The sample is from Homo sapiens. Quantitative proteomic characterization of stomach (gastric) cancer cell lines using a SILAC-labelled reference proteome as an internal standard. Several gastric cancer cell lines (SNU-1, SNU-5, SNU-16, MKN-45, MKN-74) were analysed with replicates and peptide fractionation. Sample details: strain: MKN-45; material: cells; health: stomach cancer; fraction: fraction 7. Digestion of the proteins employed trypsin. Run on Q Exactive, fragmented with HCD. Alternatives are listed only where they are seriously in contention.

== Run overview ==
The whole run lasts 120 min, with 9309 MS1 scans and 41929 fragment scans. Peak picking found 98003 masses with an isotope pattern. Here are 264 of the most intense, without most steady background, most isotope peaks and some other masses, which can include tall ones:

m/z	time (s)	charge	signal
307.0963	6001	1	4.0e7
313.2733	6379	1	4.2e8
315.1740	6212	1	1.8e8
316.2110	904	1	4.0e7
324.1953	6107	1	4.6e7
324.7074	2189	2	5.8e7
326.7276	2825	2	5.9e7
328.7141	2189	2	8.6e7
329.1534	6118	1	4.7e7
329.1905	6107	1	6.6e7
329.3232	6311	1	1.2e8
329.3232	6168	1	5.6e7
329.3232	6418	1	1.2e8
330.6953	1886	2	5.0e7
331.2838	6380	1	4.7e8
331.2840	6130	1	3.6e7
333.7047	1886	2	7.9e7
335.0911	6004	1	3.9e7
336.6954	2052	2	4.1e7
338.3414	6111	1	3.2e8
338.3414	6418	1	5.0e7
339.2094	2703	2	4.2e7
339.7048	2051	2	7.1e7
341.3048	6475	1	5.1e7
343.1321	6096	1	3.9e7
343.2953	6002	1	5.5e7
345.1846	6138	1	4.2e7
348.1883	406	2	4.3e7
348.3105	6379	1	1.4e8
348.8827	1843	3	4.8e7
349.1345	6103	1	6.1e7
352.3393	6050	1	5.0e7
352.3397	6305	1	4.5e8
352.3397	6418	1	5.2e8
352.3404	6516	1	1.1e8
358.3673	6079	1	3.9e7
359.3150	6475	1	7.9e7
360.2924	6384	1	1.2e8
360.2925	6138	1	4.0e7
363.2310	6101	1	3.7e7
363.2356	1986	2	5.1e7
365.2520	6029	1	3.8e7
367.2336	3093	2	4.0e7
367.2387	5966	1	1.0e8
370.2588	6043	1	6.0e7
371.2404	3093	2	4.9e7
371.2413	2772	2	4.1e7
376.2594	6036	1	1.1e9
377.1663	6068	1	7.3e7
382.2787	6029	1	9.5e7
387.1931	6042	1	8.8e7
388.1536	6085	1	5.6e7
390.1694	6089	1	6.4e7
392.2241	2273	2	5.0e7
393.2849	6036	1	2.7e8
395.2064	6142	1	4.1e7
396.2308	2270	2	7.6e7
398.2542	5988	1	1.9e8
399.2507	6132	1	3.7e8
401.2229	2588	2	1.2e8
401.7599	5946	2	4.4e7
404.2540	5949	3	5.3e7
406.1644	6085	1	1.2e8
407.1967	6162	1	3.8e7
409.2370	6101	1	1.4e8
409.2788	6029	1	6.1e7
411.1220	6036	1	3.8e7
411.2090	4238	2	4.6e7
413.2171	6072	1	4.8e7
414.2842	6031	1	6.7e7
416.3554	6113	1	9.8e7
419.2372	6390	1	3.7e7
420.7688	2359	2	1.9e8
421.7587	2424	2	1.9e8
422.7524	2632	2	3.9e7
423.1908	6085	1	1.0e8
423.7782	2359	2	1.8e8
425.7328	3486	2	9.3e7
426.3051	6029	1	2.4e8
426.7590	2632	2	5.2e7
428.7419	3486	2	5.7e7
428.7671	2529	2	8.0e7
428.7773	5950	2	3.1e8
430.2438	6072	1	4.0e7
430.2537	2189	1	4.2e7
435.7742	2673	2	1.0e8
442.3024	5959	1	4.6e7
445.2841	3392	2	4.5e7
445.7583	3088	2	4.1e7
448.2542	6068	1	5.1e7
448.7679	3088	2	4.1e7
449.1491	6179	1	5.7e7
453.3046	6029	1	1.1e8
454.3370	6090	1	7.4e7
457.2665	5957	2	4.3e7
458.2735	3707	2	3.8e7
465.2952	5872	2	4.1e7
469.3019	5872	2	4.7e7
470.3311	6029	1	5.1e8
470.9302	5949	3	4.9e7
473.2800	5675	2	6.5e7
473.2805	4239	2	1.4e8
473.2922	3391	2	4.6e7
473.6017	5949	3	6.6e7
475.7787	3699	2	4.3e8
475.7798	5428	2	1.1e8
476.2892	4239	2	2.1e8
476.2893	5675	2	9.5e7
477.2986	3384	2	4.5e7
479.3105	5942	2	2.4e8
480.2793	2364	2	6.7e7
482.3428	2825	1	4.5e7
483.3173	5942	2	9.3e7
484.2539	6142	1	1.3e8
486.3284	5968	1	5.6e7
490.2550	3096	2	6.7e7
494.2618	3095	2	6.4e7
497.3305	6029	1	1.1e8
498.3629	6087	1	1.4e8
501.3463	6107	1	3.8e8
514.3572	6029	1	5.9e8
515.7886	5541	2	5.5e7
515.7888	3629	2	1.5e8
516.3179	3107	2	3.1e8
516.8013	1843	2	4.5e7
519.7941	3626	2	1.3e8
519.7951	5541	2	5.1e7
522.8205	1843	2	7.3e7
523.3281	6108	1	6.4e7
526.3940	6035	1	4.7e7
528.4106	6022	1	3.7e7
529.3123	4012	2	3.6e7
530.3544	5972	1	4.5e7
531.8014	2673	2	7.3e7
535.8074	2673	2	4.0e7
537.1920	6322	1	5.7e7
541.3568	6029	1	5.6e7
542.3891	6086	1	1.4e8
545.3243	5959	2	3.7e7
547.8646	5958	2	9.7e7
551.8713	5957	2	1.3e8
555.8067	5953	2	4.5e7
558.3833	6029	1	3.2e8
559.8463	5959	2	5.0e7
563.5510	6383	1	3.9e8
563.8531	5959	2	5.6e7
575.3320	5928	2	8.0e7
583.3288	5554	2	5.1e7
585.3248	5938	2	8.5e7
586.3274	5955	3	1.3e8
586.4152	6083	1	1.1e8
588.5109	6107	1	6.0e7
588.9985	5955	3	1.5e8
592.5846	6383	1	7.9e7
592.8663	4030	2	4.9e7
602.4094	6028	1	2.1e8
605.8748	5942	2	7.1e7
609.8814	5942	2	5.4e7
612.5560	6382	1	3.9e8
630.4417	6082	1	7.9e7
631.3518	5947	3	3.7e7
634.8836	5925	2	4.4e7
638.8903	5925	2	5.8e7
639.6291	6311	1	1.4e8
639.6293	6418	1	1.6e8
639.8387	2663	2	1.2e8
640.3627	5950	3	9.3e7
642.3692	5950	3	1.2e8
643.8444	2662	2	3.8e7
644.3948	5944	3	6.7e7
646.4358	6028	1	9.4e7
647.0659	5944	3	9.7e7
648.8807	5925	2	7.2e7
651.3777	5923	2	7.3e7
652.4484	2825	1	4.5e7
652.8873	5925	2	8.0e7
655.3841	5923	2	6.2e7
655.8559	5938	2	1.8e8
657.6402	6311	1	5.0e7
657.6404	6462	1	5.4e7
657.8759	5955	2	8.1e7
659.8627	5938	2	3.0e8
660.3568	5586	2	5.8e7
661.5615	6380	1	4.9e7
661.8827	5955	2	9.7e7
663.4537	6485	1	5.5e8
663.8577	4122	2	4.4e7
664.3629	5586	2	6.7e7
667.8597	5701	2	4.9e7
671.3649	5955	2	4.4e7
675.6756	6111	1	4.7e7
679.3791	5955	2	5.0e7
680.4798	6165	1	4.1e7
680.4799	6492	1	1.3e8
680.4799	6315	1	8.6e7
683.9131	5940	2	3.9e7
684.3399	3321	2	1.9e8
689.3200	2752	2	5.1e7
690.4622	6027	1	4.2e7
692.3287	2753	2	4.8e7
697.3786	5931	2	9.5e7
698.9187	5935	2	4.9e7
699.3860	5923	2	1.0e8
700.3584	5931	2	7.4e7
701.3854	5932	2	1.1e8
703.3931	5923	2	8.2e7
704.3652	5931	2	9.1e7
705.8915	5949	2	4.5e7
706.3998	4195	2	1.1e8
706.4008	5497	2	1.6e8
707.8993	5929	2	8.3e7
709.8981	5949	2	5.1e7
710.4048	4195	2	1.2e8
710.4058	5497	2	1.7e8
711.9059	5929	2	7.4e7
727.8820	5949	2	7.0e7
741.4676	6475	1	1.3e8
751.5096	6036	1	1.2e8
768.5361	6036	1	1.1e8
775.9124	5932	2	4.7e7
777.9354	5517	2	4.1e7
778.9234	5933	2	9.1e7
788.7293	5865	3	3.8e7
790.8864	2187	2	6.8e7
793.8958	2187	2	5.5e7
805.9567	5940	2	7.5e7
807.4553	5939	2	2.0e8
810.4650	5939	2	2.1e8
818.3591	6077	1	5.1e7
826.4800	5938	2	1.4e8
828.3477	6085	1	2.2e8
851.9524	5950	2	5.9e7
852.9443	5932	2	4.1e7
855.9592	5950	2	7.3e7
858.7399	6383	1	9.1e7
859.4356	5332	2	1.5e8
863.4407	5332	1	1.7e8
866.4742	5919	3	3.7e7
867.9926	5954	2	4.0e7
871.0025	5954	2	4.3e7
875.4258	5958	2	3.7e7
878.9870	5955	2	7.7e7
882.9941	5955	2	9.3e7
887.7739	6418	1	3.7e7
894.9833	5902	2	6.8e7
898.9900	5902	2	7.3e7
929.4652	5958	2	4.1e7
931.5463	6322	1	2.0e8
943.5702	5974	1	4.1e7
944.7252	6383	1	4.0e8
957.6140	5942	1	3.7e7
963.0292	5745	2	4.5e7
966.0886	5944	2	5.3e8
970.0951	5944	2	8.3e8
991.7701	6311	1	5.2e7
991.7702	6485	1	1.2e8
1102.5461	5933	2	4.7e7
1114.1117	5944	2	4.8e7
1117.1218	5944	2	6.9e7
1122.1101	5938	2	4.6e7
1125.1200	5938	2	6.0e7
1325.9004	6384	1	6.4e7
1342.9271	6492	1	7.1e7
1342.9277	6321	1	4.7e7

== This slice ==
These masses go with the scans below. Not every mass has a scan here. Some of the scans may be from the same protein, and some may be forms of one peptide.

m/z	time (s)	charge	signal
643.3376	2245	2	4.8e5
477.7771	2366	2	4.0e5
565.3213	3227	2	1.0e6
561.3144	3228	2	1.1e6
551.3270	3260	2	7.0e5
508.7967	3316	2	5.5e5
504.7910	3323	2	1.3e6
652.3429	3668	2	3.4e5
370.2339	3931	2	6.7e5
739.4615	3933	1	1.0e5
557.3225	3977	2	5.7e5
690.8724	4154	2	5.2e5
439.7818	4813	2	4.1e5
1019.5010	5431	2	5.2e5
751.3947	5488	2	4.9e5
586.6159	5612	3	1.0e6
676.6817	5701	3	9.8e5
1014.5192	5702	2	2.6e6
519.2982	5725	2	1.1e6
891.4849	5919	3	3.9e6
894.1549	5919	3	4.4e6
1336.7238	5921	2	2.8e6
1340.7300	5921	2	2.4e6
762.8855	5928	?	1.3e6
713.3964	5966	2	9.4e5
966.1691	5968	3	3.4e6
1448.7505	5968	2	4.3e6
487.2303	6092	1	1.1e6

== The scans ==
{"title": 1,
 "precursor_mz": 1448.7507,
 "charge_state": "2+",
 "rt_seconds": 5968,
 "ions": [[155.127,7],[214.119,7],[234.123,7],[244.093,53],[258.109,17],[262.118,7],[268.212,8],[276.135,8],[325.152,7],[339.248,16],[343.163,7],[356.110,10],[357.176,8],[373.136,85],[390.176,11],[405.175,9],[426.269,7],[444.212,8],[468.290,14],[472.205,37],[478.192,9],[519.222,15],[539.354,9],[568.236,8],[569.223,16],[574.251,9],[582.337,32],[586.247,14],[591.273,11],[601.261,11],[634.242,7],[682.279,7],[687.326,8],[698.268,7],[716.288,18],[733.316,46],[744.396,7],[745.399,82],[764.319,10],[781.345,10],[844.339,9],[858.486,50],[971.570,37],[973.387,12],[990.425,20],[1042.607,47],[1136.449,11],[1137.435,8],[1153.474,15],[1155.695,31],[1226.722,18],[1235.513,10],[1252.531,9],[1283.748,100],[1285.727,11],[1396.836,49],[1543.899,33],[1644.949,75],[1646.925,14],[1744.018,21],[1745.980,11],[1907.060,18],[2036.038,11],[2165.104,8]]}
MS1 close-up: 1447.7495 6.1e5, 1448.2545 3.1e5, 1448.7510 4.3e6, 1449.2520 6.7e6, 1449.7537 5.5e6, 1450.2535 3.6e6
Ions assigned: y1 155.127 | y2 268.212 | y3 339.248 | y4 468.290 | y5 582.337 | y6 745.399 | y7 858.486 | y8 971.570 | y9 1042.607 | y10 1155.695 | y11 1226.722 | y12 1283.748 | y13 1396.836 | y14 1543.899 | y15 1644.949 | y16 1744.018 | y17 1907.060 | b2 244.093 | b3 373.136 | b4 472.205 | b5 586.247 | b6 733.316 | b8 990.425 | b9 1153.474 | b10 1252.531 | b3-NH3 356.110 | b5-H2O 568.236 | b5-NH3 569.223 | b6-NH3 716.288 | b7-NH3 844.339 | b8-NH3 973.387 | b9-NH3 1136.449 | b10-NH3 1235.513 | a4 444.212 | internal VN 214.119 | internal NF-CO 234.123 | internal QE 258.109 | internal NF 262.118 | internal FQ 276.135 | internal EVN-H2O 325.152 | internal EVN 343.163 | internal QEV 357.176 | internal NFQ 390.176 | internal FQE 405.175 | internal YNEA 478.192 | internal NFQE 519.222
Likeliest peptide: DQEVNFQEYVTFLGALALIYNEALK(+8.01)
ID confidence: confident
Source protein: Protein S100-A6 (S100A6, P06703)

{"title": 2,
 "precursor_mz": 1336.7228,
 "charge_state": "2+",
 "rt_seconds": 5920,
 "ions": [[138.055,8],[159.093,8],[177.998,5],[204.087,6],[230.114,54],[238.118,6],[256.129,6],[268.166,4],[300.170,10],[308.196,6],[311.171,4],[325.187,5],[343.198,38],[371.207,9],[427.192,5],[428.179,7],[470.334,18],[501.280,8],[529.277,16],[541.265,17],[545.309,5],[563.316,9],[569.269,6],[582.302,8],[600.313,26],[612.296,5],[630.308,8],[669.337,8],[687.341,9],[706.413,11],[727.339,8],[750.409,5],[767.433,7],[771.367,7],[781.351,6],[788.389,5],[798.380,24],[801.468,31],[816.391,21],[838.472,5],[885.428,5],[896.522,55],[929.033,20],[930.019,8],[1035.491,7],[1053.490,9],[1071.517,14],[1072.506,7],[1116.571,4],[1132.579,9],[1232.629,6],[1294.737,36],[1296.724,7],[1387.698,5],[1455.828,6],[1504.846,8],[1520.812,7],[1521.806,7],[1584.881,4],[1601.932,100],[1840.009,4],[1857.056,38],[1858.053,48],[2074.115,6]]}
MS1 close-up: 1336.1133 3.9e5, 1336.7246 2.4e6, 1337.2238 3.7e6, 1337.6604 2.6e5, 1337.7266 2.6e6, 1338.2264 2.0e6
Ions assigned: y4 470.334 | y8 896.522 | y12 1294.737 | y15 1601.932 | y15++ 801.468 | y18 1857.056 | y18++ 929.033 | b2 230.114 | b3 343.198 | b4 529.277 | b5 600.313 | b6 687.341 | b7 816.391 | b10 1071.517 | y18-NH3 1840.009 | b3-H2O 325.187 | b5-H2O 582.302 | b6-H2O 669.337 | b7-H2O 798.380 | b10-H2O 1053.490 | a4 501.280 | a7 788.389 | internal PGT-H2O 238.118 | internal PGT 256.129 | internal LW 300.170 | internal PPL 308.196 | internal LWA 371.207 | internal PSQN 427.192 | internal PGTPPL 563.316 | imm. W 159.093 | y18 M+1 1858.053
Likeliest peptide: TQLWASEPGTPPLPTSLPSQNPILK
ID confidence: probable
Source protein: Serrate RNA effector molecule homolog (SRRT, Q9BXP5)

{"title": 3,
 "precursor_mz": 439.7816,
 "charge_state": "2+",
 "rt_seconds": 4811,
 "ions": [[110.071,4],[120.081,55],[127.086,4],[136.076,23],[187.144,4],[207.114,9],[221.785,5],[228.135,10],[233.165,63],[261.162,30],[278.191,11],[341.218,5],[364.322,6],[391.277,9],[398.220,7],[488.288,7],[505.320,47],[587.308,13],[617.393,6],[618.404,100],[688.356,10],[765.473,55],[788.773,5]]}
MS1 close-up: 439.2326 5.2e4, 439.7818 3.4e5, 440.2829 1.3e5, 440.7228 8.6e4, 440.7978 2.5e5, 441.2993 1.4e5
Ions assigned: y2 278.191 | y3 391.277 | y4 505.320 | y5 618.404 | y6 765.473 | b2 261.162 | b4 488.288 | a2 233.165 | internal IN 228.135 | internal INL 341.218 | imm. F 120.081
Likeliest peptide: IFINLPR(+6.02)
ID confidence: confident
Source protein: Thioredoxin-like protein 1 (TXNL1, O43396)

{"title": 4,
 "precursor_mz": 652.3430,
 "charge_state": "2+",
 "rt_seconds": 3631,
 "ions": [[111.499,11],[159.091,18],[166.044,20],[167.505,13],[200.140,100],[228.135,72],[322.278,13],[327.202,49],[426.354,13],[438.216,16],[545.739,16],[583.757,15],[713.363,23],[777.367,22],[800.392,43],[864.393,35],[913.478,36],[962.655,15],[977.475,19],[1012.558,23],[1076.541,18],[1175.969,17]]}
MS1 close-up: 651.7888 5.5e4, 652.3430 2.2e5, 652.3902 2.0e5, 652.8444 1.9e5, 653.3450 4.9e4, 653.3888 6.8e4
Ions assigned: y7 777.367 | y8 864.393 | y9 977.475 | y10 1076.541 | b2 228.135 | b3 327.202 | y7-CH4SO 713.363 | y8-CH4SO 800.392 | y9-CH4SO 913.478 | a2 200.140
Likeliest peptide: NIVLSGGSTM(+15.99)FR(+6.02)
ID confidence: probable
Source protein: Actin-related protein 3 (ACTR3, P61158)

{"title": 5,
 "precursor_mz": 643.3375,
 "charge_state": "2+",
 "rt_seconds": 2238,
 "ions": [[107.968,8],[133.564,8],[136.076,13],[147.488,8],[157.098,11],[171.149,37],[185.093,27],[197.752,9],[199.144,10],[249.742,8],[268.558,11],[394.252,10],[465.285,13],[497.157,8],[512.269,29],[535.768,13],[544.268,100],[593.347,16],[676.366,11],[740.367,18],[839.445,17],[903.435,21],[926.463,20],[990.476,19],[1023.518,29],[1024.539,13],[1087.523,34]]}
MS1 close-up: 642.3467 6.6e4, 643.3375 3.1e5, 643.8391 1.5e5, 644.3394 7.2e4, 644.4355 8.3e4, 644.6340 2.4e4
Ions assigned: y3 394.252 | y4 465.285 | y5 593.347 | y7 903.435 | y8 990.476 | y9 1087.523 | y9++ 544.268 | b2 199.144 | y7-CH4SO 839.445 | y9-CH4SO++ 512.269 | a2 171.149 | internal PS-CO 157.098 | internal PS 185.093 | imm. Y 136.076
Likeliest peptide: VVPSYM(+15.99)QAVNR(+6.02)
ID confidence: confident
Source protein: Importin-4 (IPO4, Q8TEX9)

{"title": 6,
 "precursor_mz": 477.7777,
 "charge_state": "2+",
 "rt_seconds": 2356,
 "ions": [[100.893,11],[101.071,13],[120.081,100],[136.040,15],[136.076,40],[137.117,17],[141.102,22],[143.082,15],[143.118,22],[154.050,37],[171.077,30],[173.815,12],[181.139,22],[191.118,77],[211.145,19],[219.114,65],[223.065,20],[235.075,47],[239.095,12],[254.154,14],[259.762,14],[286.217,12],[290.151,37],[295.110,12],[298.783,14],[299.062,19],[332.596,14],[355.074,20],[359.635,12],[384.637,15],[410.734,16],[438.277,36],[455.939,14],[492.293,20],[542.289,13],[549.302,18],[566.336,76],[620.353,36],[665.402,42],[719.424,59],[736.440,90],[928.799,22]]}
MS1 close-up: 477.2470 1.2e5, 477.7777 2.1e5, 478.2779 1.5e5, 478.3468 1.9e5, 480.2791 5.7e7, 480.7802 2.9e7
Ions assigned: y1 181.139 | y4 438.277 | y5 566.336 | y6 665.402 | y7 736.440 | b2 219.114 | b3 290.151 | y5-NH3 549.302 | y7-NH3 719.424 | a2 191.118 | imm. Q 101.071 | imm. F 120.081
Likeliest peptide: AFAVQSAVR(+6.02)
ID confidence: confident
Source protein: Ribosome biogenesis protein BMS1 homolog (BMS1, Q14692)

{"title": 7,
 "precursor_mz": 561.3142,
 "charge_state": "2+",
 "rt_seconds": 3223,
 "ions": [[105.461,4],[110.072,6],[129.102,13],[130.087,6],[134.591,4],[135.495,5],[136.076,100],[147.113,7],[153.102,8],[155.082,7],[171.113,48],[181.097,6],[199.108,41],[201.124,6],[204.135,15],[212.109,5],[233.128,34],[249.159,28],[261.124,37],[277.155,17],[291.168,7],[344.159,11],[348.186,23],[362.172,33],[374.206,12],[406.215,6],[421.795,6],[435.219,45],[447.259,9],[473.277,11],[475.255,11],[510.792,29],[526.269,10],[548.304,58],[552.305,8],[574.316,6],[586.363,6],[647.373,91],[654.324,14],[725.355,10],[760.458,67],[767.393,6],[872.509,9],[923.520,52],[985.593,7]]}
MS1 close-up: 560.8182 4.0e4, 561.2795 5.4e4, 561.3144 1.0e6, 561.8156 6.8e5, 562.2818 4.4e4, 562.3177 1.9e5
Ions assigned: y1 147.113 | y2 204.135 | y3 291.168 | y4 348.186 | y5 435.219 | y6 548.304 | y7 647.373 | y8 760.458 | y9 923.520 | y10++ 510.792 | b2 199.108 | b3 362.172 | b4 475.255 | y1-H2O 129.102 | y1-NH3 130.087 | b2-H2O 181.097 | b3-H2O 344.159 | a2 171.113 | a4 447.259 | parent-H2O++ 552.305 | internal LS 201.124 | internal PY-CO 233.128 | internal YI-CO 249.159 | internal PY 261.124 | internal YI 277.155 | internal PYI 374.206 | internal PYIV 473.277 | internal PYIVL 586.363 | imm. Y 136.076
Likeliest peptide: TPYIVLSGSGK
ID confidence: confident
Source protein: U4/U6.U5 tri-snRNP-associated protein 1 (SART1, O43290)

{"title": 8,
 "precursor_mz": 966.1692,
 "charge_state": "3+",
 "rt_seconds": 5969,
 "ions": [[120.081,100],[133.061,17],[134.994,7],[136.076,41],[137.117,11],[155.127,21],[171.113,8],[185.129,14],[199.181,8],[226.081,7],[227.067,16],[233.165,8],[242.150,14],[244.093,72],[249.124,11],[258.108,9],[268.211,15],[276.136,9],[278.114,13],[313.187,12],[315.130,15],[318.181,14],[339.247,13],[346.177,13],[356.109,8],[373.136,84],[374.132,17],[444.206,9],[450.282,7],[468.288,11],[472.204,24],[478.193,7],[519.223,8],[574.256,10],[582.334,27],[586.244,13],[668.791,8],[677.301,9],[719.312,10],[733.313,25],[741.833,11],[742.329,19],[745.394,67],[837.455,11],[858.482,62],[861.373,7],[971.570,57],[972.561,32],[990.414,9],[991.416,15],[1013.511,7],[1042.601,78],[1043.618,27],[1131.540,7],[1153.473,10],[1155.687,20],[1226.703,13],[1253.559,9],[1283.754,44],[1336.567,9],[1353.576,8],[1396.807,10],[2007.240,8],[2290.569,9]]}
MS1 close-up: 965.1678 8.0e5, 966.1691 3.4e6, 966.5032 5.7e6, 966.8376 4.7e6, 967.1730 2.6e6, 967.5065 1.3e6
Same neutral mass as scan 1, at another charge and at about the same time. The peaks in common include that scan's y6, y7, y8, y9, y10, y11, y12 and y13.
Ions assigned: y1 155.127 | y2 268.211 | y3 339.247 | y4 468.288 | y5 582.334 | y6 745.394 | y7 858.482 | y8 971.570 | y9 1042.601 | y10 1155.687 | y11 1226.703 | y12 1283.754 | y13 1396.807 | b2 244.093 | b3 373.136 | b4 472.204 | b5 586.244 | b6 733.313 | b7 861.373 | b8 990.414 | b9 1153.473 | b11 1353.576 | y1-H2O 137.117 | y4-H2O 450.282 | b2-H2O 226.081 | b2-NH3 227.067 | b3-NH3 356.109 | b11-NH3 1336.567 | a4 444.206 | internal LG 171.113 | internal AL 185.129 | internal LGA 242.150 | internal TF 249.124 | internal QE 258.108 | internal FQ 276.136 | internal YN 278.114 | internal GALA 313.187 | internal NEA 315.130 | internal FLG 318.181 | internal YNEA 478.193 | internal NFQE 519.223 | imm. F 120.081 | imm. Y 136.076
Likeliest peptide: DQEVNFQEYVTFLGALALIYNEALK(+8.01)
ID confidence: confident
Source protein: Protein S100-A6 (S100A6, P06703)

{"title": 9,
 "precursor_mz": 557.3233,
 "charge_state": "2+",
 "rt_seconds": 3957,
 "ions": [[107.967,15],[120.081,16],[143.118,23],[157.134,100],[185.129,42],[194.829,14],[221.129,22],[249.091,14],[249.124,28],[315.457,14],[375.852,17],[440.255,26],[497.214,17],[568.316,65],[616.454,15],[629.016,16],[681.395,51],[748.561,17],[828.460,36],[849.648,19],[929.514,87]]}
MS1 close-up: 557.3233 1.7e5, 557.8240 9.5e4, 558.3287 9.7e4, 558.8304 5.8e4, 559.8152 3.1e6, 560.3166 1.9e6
Ions assigned: y4 440.255 | y5 568.316 | y6 681.395 | y7 828.460 | y8 929.514 | b2 185.129 | a2 157.134 | internal TF-CO 221.129 | internal TF 249.124 | imm. F 120.081
Likeliest peptide: AITFLQSATR(+6.02)
ID confidence: confident
Source protein: Replication factor C subunit 4 (RFC4, P35249)

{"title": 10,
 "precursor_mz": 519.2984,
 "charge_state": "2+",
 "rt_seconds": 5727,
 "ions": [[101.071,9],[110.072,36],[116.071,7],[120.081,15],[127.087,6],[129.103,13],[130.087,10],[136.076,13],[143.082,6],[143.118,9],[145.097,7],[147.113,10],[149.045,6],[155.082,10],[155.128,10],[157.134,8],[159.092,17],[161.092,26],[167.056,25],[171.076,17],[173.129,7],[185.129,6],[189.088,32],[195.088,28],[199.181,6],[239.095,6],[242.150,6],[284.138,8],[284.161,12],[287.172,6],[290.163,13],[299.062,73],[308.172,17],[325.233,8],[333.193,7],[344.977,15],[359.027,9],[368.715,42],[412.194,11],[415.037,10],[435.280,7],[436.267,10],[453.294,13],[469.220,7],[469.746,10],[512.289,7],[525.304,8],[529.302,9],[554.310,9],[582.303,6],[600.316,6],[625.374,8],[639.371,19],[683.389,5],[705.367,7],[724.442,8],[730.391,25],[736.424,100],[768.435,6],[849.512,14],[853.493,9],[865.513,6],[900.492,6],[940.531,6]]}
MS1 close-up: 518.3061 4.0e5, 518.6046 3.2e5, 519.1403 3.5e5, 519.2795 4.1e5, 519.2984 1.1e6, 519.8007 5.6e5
Ions assigned: y1 155.128 | y3 325.233 | y4 453.294 | y5 639.371 | y6 736.424 | y6++ 368.715 | y7 849.512 | b2 189.088 | y4-H2O 435.280 | y4-NH3 436.267 | b2-H2O 171.076 | b3-H2O 284.161 | a2 161.092 | internal PWQG 469.220 | internal PWQGL 582.303 | imm. Q 101.071 | imm. W 159.092
Likeliest peptide: TSLPWQGLK(+8.01)
ID confidence: confident
Source protein: Casein kinase I isoform alpha (CSNK1A1, P48729)

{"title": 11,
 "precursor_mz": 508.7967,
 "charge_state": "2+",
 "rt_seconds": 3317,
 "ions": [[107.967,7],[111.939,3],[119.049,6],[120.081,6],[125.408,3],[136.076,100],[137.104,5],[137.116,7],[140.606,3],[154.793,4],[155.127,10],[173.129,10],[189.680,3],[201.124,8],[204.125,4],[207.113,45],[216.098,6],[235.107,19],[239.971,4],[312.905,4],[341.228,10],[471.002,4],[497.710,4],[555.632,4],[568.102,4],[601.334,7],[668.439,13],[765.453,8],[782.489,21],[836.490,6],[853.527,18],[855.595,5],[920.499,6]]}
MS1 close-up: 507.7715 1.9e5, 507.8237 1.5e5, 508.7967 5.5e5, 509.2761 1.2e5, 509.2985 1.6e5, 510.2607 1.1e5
Ions assigned: y1 155.127 | y3 341.228 | y6 668.439 | y7 782.489 | y8 853.527 | b2 235.107 | y1-H2O 137.116 | y7-NH3 765.453 | y8-NH3 836.490 | a2 207.113 | internal LS-CO 173.129 | internal LS 201.124 | internal NT 216.098 | imm. Y 136.076
Likeliest peptide: YANTLLSVK(+8.01)
ID confidence: confident
Source protein: Ras GTPase-activating-like protein IQGAP2 (IQGAP2, Q13576)

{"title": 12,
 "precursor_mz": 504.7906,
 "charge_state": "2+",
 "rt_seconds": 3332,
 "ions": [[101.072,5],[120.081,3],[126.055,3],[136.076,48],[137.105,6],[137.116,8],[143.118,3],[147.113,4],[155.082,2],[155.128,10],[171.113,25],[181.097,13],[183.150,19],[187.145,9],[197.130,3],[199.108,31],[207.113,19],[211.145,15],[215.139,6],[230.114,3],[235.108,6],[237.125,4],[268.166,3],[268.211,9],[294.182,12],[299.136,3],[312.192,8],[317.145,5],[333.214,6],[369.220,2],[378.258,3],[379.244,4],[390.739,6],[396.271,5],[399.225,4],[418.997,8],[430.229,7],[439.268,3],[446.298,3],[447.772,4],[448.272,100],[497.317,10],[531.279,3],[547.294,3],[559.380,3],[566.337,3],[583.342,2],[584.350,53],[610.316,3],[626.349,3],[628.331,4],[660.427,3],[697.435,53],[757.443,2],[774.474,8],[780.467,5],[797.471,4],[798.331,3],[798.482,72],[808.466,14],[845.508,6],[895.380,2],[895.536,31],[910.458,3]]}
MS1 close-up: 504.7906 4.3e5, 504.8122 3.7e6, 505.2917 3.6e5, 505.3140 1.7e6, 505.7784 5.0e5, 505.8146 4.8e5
Against scan 11, this peptide measures about 8.01 Da lighter. Recurring here: that scan's b2. Shifted by that mass: scan 11's y1 to 147.113, y3 to 333.214, y6 to 660.427, y7 to 774.474, y8 to 845.508.
Ions assigned: y1 147.113 | y3 333.214 | y4 446.298 | y5 559.380 | y6 660.427 | y7 774.474 | y8 845.508 | b2 235.108 | y4-NH3++ 215.139 | y7-NH3 757.443 | a2 207.113 | imm. Y 136.076
Likeliest peptide: YANTLLSVK
ID confidence: confident
Source protein: Ras GTPase-activating-like protein IQGAP2 (IQGAP2, Q13576)

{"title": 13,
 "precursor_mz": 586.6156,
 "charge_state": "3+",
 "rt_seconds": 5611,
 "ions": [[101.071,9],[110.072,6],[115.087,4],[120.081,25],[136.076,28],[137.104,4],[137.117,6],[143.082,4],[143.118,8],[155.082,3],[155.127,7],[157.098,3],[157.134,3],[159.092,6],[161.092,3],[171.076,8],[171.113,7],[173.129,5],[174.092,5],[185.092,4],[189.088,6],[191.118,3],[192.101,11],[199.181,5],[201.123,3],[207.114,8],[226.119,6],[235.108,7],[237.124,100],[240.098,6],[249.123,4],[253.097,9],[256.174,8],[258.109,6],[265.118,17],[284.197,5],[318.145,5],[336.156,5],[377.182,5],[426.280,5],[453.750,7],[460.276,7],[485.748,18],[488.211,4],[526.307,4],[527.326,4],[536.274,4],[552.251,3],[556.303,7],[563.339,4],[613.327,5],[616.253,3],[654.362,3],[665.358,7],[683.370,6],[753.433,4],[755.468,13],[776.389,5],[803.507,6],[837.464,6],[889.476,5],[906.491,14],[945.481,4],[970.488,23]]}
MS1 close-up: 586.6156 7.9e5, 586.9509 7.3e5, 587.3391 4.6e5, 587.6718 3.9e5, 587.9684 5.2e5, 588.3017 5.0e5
Ions assigned: y1 155.127 | y2 256.174 | y4 426.280 | y5 563.339 | y8 970.488 | y8++ 485.748 | y9++ 536.274 | b2 265.118 | y1-H2O 137.117 | y8-CH4SO 906.491 | y8-CH4SO++ 453.750 | a2 237.124 | internal AV-CO 143.118 | internal ST-CO 161.092 | internal ST-H2O 171.076 | internal AV 171.113 | internal VT-CO 173.129 | internal ST 189.088 | internal VT 201.123 | internal SF-CO 207.114 | internal SF 235.108 | internal FT 249.123 | internal TSF-H2O 318.145 | internal TSF 336.156 | internal PM(+15.99)YHA 616.253 | imm. H 110.072 | imm. F 120.081 | imm. Y 136.076
Likeliest peptide: TYSTSFTPM(+15.99)YHAVTK(+8.01)
ID confidence: confident
Source protein: Glutathione reductase, mitochondrial (GSR, P00390)

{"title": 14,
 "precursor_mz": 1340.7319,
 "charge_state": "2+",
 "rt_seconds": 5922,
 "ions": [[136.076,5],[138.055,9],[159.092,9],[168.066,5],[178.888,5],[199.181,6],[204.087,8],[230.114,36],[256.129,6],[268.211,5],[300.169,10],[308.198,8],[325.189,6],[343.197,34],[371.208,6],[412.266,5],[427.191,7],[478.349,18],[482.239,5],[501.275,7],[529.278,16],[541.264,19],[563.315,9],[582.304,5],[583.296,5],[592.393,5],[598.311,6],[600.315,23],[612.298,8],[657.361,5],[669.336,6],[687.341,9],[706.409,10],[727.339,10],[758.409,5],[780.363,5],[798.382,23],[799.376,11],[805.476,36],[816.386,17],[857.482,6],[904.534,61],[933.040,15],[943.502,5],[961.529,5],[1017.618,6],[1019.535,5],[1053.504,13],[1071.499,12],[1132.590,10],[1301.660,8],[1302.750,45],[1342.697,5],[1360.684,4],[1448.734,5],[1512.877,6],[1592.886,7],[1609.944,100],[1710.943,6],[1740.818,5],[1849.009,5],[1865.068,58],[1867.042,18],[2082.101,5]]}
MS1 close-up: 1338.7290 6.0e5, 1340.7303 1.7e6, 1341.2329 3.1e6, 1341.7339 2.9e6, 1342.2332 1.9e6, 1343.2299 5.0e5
Relative to scan 2, the neutral mass is about 8.02 Da heavier. The peaks in common include scan 2's b2, b3, b4, b5, b6, b7 and b10. Shifted by that mass, divided by the ion's charge: that scan's y4 to 478.349, y8 to 904.534, y12 to 1302.750, y15 to 1609.944, y15++ to 805.476.
Ions assigned: y2 268.211 | y4 478.349 | y5 592.393 | y8 904.534 | y9 1017.618 | y12 1302.750 | y14 1512.877 | y15 1609.944 | y15++ 805.476 | y18 1865.068 | y18++ 933.040 | b2 230.114 | b3 343.197 | b4 529.278 | b5 600.315 | b6 687.341 | b7 816.386 | b10 1071.499 | b3-H2O 325.189 | b5-H2O 582.304 | b5-NH3 583.296 | b6-H2O 669.336 | b7-H2O 798.382 | b10-H2O 1053.504 | b13-H2O 1360.684 | internal PGT 256.129 | internal LW 300.169 | internal PPL 308.198 | internal LWA 371.208 | internal PSQN 427.191 | imm. W 159.092
Likeliest peptide: TQLWASEPGTPPLPTSLPSQNPILK(+8.01)
ID confidence: confident
Source protein: Serrate RNA effector molecule homolog (SRRT, Q9BXP5)

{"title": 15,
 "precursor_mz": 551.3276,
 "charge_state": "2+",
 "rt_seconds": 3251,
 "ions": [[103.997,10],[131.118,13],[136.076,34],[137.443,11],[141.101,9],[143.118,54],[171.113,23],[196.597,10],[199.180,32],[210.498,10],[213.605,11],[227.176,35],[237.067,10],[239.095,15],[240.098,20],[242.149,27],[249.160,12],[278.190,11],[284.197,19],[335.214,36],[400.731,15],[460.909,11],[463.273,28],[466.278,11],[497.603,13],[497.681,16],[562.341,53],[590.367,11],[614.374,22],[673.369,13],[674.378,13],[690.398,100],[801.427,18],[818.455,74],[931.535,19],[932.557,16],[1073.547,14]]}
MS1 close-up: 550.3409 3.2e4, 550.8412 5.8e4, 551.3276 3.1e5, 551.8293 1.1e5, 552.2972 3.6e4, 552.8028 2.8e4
Ions assigned: y2 278.190 | y3 335.214 | y4 463.273 | y5 562.341 | y6 690.398 | y7 818.455 | y8 931.535 | y8++ 466.278 | b2 171.113 | b3 284.197 | y6-NH3 673.369 | y7-NH3 801.427 | a2 143.118 | internal LL-CO 199.180 | internal LL 227.176 | internal LQ 242.149
Likeliest peptide: GLLQQVQGPR(+6.02)
ID confidence: confident
Source protein: Transmembrane protein 214 (TMEM214, Q6NUQ4)

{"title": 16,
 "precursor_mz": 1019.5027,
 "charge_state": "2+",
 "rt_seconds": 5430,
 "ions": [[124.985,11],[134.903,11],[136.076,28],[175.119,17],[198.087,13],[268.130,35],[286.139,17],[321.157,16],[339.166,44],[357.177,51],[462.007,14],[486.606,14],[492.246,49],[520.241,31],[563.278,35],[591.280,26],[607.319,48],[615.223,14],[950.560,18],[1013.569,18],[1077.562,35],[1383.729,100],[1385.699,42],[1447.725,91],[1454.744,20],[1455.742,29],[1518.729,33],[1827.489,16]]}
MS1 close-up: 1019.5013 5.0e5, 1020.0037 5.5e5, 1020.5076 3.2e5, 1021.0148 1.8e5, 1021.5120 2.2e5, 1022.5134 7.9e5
Ions assigned: y1 175.119 | y5 607.319 | y13 1447.725 | b3 286.139 | b4 357.177 | b5 520.241 | b6 591.280 | y13-CH4SO 1383.729 | b3-H2O 268.130 | b4-H2O 339.166 | a5 492.246 | imm. Y 136.076
Likeliest peptide: PSTAYAPEGSPILM(+15.99)PAYTR
ID confidence: probable
Source protein: Oxaloacetate tautomerase FAHD1, mitochondrial (FAHD1, Q6P587)

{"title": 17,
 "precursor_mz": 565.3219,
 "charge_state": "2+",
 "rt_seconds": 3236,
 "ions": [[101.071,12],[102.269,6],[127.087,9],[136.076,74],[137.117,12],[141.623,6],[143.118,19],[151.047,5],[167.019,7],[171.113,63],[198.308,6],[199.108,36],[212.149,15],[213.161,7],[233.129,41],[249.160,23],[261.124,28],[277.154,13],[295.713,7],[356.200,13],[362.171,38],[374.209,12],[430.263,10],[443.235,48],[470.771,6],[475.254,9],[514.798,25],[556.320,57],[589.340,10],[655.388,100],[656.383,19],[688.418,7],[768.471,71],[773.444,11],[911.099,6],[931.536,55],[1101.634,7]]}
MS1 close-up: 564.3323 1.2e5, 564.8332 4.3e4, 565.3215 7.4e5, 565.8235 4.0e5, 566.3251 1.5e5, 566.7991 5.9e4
Relative to scan 7, this peptide measures about 8.02 Da heavier. Shared peaks include scan 7's b2, b3 and b4. Moved by the same mass: scan 7's y2 to 212.149, y4 to 356.200, y5 to 443.235, y6 to 556.320, y7 to 655.388.
Ions assigned: y2 212.149 | y4 356.200 | y5 443.235 | y6 556.320 | y7 655.388 | y8 768.471 | y9 931.536 | y10++ 514.798 | b2 199.108 | b3 362.171 | b4 475.254 | y1-H2O 137.117 | a2 171.113 | internal IV 213.161 | internal PY-CO 233.129 | internal YI-CO 249.160 | internal PY 261.124 | internal YI 277.154 | internal PYI 374.209 | imm. Y 136.076
Likeliest peptide: TPYIVLSGSGK(+8.01)
ID confidence: confident
Source protein: U4/U6.U5 tri-snRNP-associated protein 1 (SART1, O43290)

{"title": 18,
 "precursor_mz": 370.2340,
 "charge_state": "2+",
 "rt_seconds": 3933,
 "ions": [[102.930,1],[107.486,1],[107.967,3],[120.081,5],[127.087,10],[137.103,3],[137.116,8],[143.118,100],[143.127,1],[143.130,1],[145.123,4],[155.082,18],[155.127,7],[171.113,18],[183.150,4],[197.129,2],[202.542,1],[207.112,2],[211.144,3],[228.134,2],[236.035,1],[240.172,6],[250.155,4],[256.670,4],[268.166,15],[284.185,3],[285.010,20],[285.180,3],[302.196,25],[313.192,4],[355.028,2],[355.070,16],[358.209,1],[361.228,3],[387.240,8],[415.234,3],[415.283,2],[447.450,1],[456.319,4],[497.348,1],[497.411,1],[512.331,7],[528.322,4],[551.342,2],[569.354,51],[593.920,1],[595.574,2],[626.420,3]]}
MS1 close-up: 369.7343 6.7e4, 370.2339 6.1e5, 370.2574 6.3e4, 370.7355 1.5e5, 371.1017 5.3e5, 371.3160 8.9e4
Ions assigned: y1 155.127 | y2 302.196 | y3 415.283 | y4 512.331 | y4++ 256.670 | y5 569.354 | y5++ 285.180 | b2 171.113 | b3 228.134 | y1-H2O 137.116 | y2-H2O 284.185 | a2 143.118 | parent-H2O++ 361.228 | internal GP-CO 127.087 | internal GP 155.082 | internal PL-CO 183.150 | internal PL 211.144 | internal LGP 268.166 | internal GPLF 415.234 | imm. F 120.081
Likeliest peptide: GLGPLFK(+8.01)
ID confidence: confident
Source protein: Coatomer subunit gamma-1 (COPG1, Q9Y678)

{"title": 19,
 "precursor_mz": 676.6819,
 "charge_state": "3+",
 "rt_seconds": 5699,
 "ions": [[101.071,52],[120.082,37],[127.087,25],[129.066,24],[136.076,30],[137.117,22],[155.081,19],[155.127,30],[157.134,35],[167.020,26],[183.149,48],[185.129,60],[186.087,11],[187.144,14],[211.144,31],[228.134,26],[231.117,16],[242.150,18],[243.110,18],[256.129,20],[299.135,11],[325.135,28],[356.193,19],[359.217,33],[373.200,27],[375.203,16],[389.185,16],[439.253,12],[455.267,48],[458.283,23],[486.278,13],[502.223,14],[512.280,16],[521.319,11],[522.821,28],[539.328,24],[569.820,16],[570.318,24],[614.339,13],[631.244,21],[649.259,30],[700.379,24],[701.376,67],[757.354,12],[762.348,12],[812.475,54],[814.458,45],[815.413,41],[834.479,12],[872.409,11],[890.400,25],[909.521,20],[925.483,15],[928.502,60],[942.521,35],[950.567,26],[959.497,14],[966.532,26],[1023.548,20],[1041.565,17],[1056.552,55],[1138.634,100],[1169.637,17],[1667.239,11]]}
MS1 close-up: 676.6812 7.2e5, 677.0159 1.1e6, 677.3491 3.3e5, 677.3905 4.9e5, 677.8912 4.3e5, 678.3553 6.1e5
Ions assigned: y1 155.127 | y3 359.217 | y4 458.283 | y6 700.379 | y7 815.413 | y8 928.502 | y9 1041.565 | y10 1138.634 | y10++ 569.820 | b2 129.066 | b3 186.087 | b7 502.223 | b8 649.259 | b9 762.348 | b10 890.400 | y1-H2O 137.117 | y9-H2O++ 512.280 | b8-H2O 631.244 | a2 101.071 | internal M(+15.99)LQ 389.185 | internal PLLD 439.253 | imm. F 120.082
Likeliest peptide: AGGSASAM(+15.99)LQPLLDNQVGFK(+8.01)
ID confidence: confident
Source protein: Proteasome subunit beta type-1 (PSMB1, P20618)

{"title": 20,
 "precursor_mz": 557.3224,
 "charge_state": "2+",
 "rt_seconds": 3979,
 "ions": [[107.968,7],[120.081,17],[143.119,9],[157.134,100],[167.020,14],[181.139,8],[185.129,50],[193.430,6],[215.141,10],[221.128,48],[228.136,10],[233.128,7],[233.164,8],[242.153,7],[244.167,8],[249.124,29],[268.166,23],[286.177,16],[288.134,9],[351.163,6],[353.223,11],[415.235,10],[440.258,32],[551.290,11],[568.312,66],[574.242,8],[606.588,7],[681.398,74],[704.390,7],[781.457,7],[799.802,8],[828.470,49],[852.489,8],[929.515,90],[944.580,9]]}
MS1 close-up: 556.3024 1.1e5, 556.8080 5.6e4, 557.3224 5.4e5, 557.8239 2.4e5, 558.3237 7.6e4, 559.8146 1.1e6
Same precursor as scan 9 and at about the same time. Recurring here: scan 9's b2, y4, y5, y6, y7 and y8.
Ions assigned: y1 181.139 | y3 353.223 | y4 440.258 | y5 568.312 | y6 681.398 | y7 828.470 | y8 929.515 | b2 185.129 | b3 286.177 | y5-NH3 551.290 | b3-H2O 268.166 | b4-H2O 415.235 | a2 157.134 | internal IT 215.141 | internal TF-CO 221.128 | internal TF 249.124 | imm. F 120.081
Likeliest peptide: AITFLQSATR(+6.02)
ID confidence: confident
Source protein: Replication factor C subunit 4 (RFC4, P35249)

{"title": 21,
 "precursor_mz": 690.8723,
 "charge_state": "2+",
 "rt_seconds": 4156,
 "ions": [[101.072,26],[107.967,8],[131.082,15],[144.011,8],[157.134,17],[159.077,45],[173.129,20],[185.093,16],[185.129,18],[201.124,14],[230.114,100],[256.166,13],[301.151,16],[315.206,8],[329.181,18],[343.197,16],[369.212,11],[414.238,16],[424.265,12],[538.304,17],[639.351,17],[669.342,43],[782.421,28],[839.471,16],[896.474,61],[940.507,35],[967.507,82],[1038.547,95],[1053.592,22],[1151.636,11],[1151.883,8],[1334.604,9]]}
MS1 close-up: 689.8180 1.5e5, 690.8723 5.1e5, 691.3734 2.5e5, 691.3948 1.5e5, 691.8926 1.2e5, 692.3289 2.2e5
Ions assigned: y4 424.265 | y5 538.304 | y6 669.342 | y7 782.421 | y8 896.474 | y9 967.507 | y10 1038.547 | y11 1151.636 | b2 159.077 | b3 230.114 | b4 343.197 | b5 414.238 | a2 131.082 | a4 315.206 | internal AL-CO 157.134 | internal AL 185.129 | internal AAL 256.166
Likeliest peptide: SAALAANLMNSGVR(+6.02)
ID confidence: confident
Source protein: 15-hydroxyprostaglandin dehydrogenase [NAD(+)] (HPGD, P15428)

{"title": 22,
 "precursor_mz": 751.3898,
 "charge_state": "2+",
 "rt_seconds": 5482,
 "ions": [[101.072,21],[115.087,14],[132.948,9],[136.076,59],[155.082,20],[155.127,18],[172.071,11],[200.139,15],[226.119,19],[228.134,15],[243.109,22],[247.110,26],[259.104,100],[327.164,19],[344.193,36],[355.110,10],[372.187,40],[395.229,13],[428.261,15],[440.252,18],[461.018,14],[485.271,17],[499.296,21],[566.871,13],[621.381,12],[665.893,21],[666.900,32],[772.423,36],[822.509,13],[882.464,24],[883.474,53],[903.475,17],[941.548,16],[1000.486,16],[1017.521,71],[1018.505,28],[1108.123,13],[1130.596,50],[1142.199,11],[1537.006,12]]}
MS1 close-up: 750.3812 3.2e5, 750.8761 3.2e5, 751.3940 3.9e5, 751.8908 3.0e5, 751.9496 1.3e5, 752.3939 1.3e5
Ions assigned: y1 155.127 | y4 428.261 | y5 499.296 | y8 772.423 | y9 903.475 | y10 1017.521 | y11 1130.596 | b3 259.104 | b4 372.187 | b5 485.271 | y10-NH3 1000.486 | a4 344.193 | internal GN 172.071 | internal NI-CO 200.139 | internal NI 228.134
Likeliest peptide: SGNIINMSSVASSVK(+8.01)
ID confidence: confident
Source protein: Dehydrogenase/reductase SDR family member 6 (BDH2, Q9BUT1)

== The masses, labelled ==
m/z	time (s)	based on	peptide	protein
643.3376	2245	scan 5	VVPSYM(+15.99)QAVNR(+6.02)	IPO4
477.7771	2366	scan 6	AFAVQSAVR(+6.02)	BMS1
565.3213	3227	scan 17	TPYIVLSGSGK(+8.01)	SART1
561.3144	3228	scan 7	TPYIVLSGSGK	SART1
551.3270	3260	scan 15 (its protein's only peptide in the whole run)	GLLQQVQGPR(+6.02)	TMEM214 (rests on one peptide)
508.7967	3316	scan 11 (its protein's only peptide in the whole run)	YANTLLSVK(+8.01)	IQGAP2 (rests on one peptide)
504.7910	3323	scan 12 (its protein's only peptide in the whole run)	YANTLLSVK	IQGAP2 (rests on one peptide)
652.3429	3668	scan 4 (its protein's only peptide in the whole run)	NIVLSGGSTM(+15.99)FR(+6.02)	ACTR3 (rests on one peptide)
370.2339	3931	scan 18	GLGPLFK(+8.01)	COPG1
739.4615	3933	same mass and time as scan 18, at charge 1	GLGPLFK(+8.01)	COPG1
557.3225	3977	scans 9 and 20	AITFLQSATR(+6.02)	RFC4
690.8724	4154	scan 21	SAALAANLMNSGVR(+6.02)	HPGD
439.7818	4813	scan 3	IFINLPR(+6.02)	TXNL1
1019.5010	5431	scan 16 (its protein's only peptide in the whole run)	PSTAYAPEGSPILM(+15.99)PAYTR	FAHD1 (rests on one peptide)
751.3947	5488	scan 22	SGNIINMSSVASSVK(+8.01)	BDH2
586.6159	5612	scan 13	TYSTSFTPM(+15.99)YHAVTK(+8.01)	GSR
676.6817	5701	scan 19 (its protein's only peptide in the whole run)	AGGSASAM(+15.99)LQPLLDNQVGFK(+8.01)	PSMB1 (rests on one peptide)
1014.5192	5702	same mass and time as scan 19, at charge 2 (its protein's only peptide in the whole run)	AGGSASAM(+15.99)LQPLLDNQVGFK(+8.01)	PSMB1 (rests on one peptide)
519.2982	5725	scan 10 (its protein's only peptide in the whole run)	TSLPWQGLK(+8.01)	CSNK1A1 (rests on one peptide)
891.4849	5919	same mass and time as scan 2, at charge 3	TQLWASEPGTPPLPTSLPSQNPILK	SRRT
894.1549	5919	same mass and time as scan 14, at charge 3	TQLWASEPGTPPLPTSLPSQNPILK(+8.01)	SRRT
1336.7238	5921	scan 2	TQLWASEPGTPPLPTSLPSQNPILK	SRRT
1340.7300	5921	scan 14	TQLWASEPGTPPLPTSLPSQNPILK(+8.01)	SRRT
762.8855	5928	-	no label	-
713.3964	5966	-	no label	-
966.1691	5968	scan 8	DQEVNFQEYVTFLGALALIYNEALK(+8.01)	S100A6
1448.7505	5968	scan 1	DQEVNFQEYVTFLGALALIYNEALK(+8.01)	S100A6
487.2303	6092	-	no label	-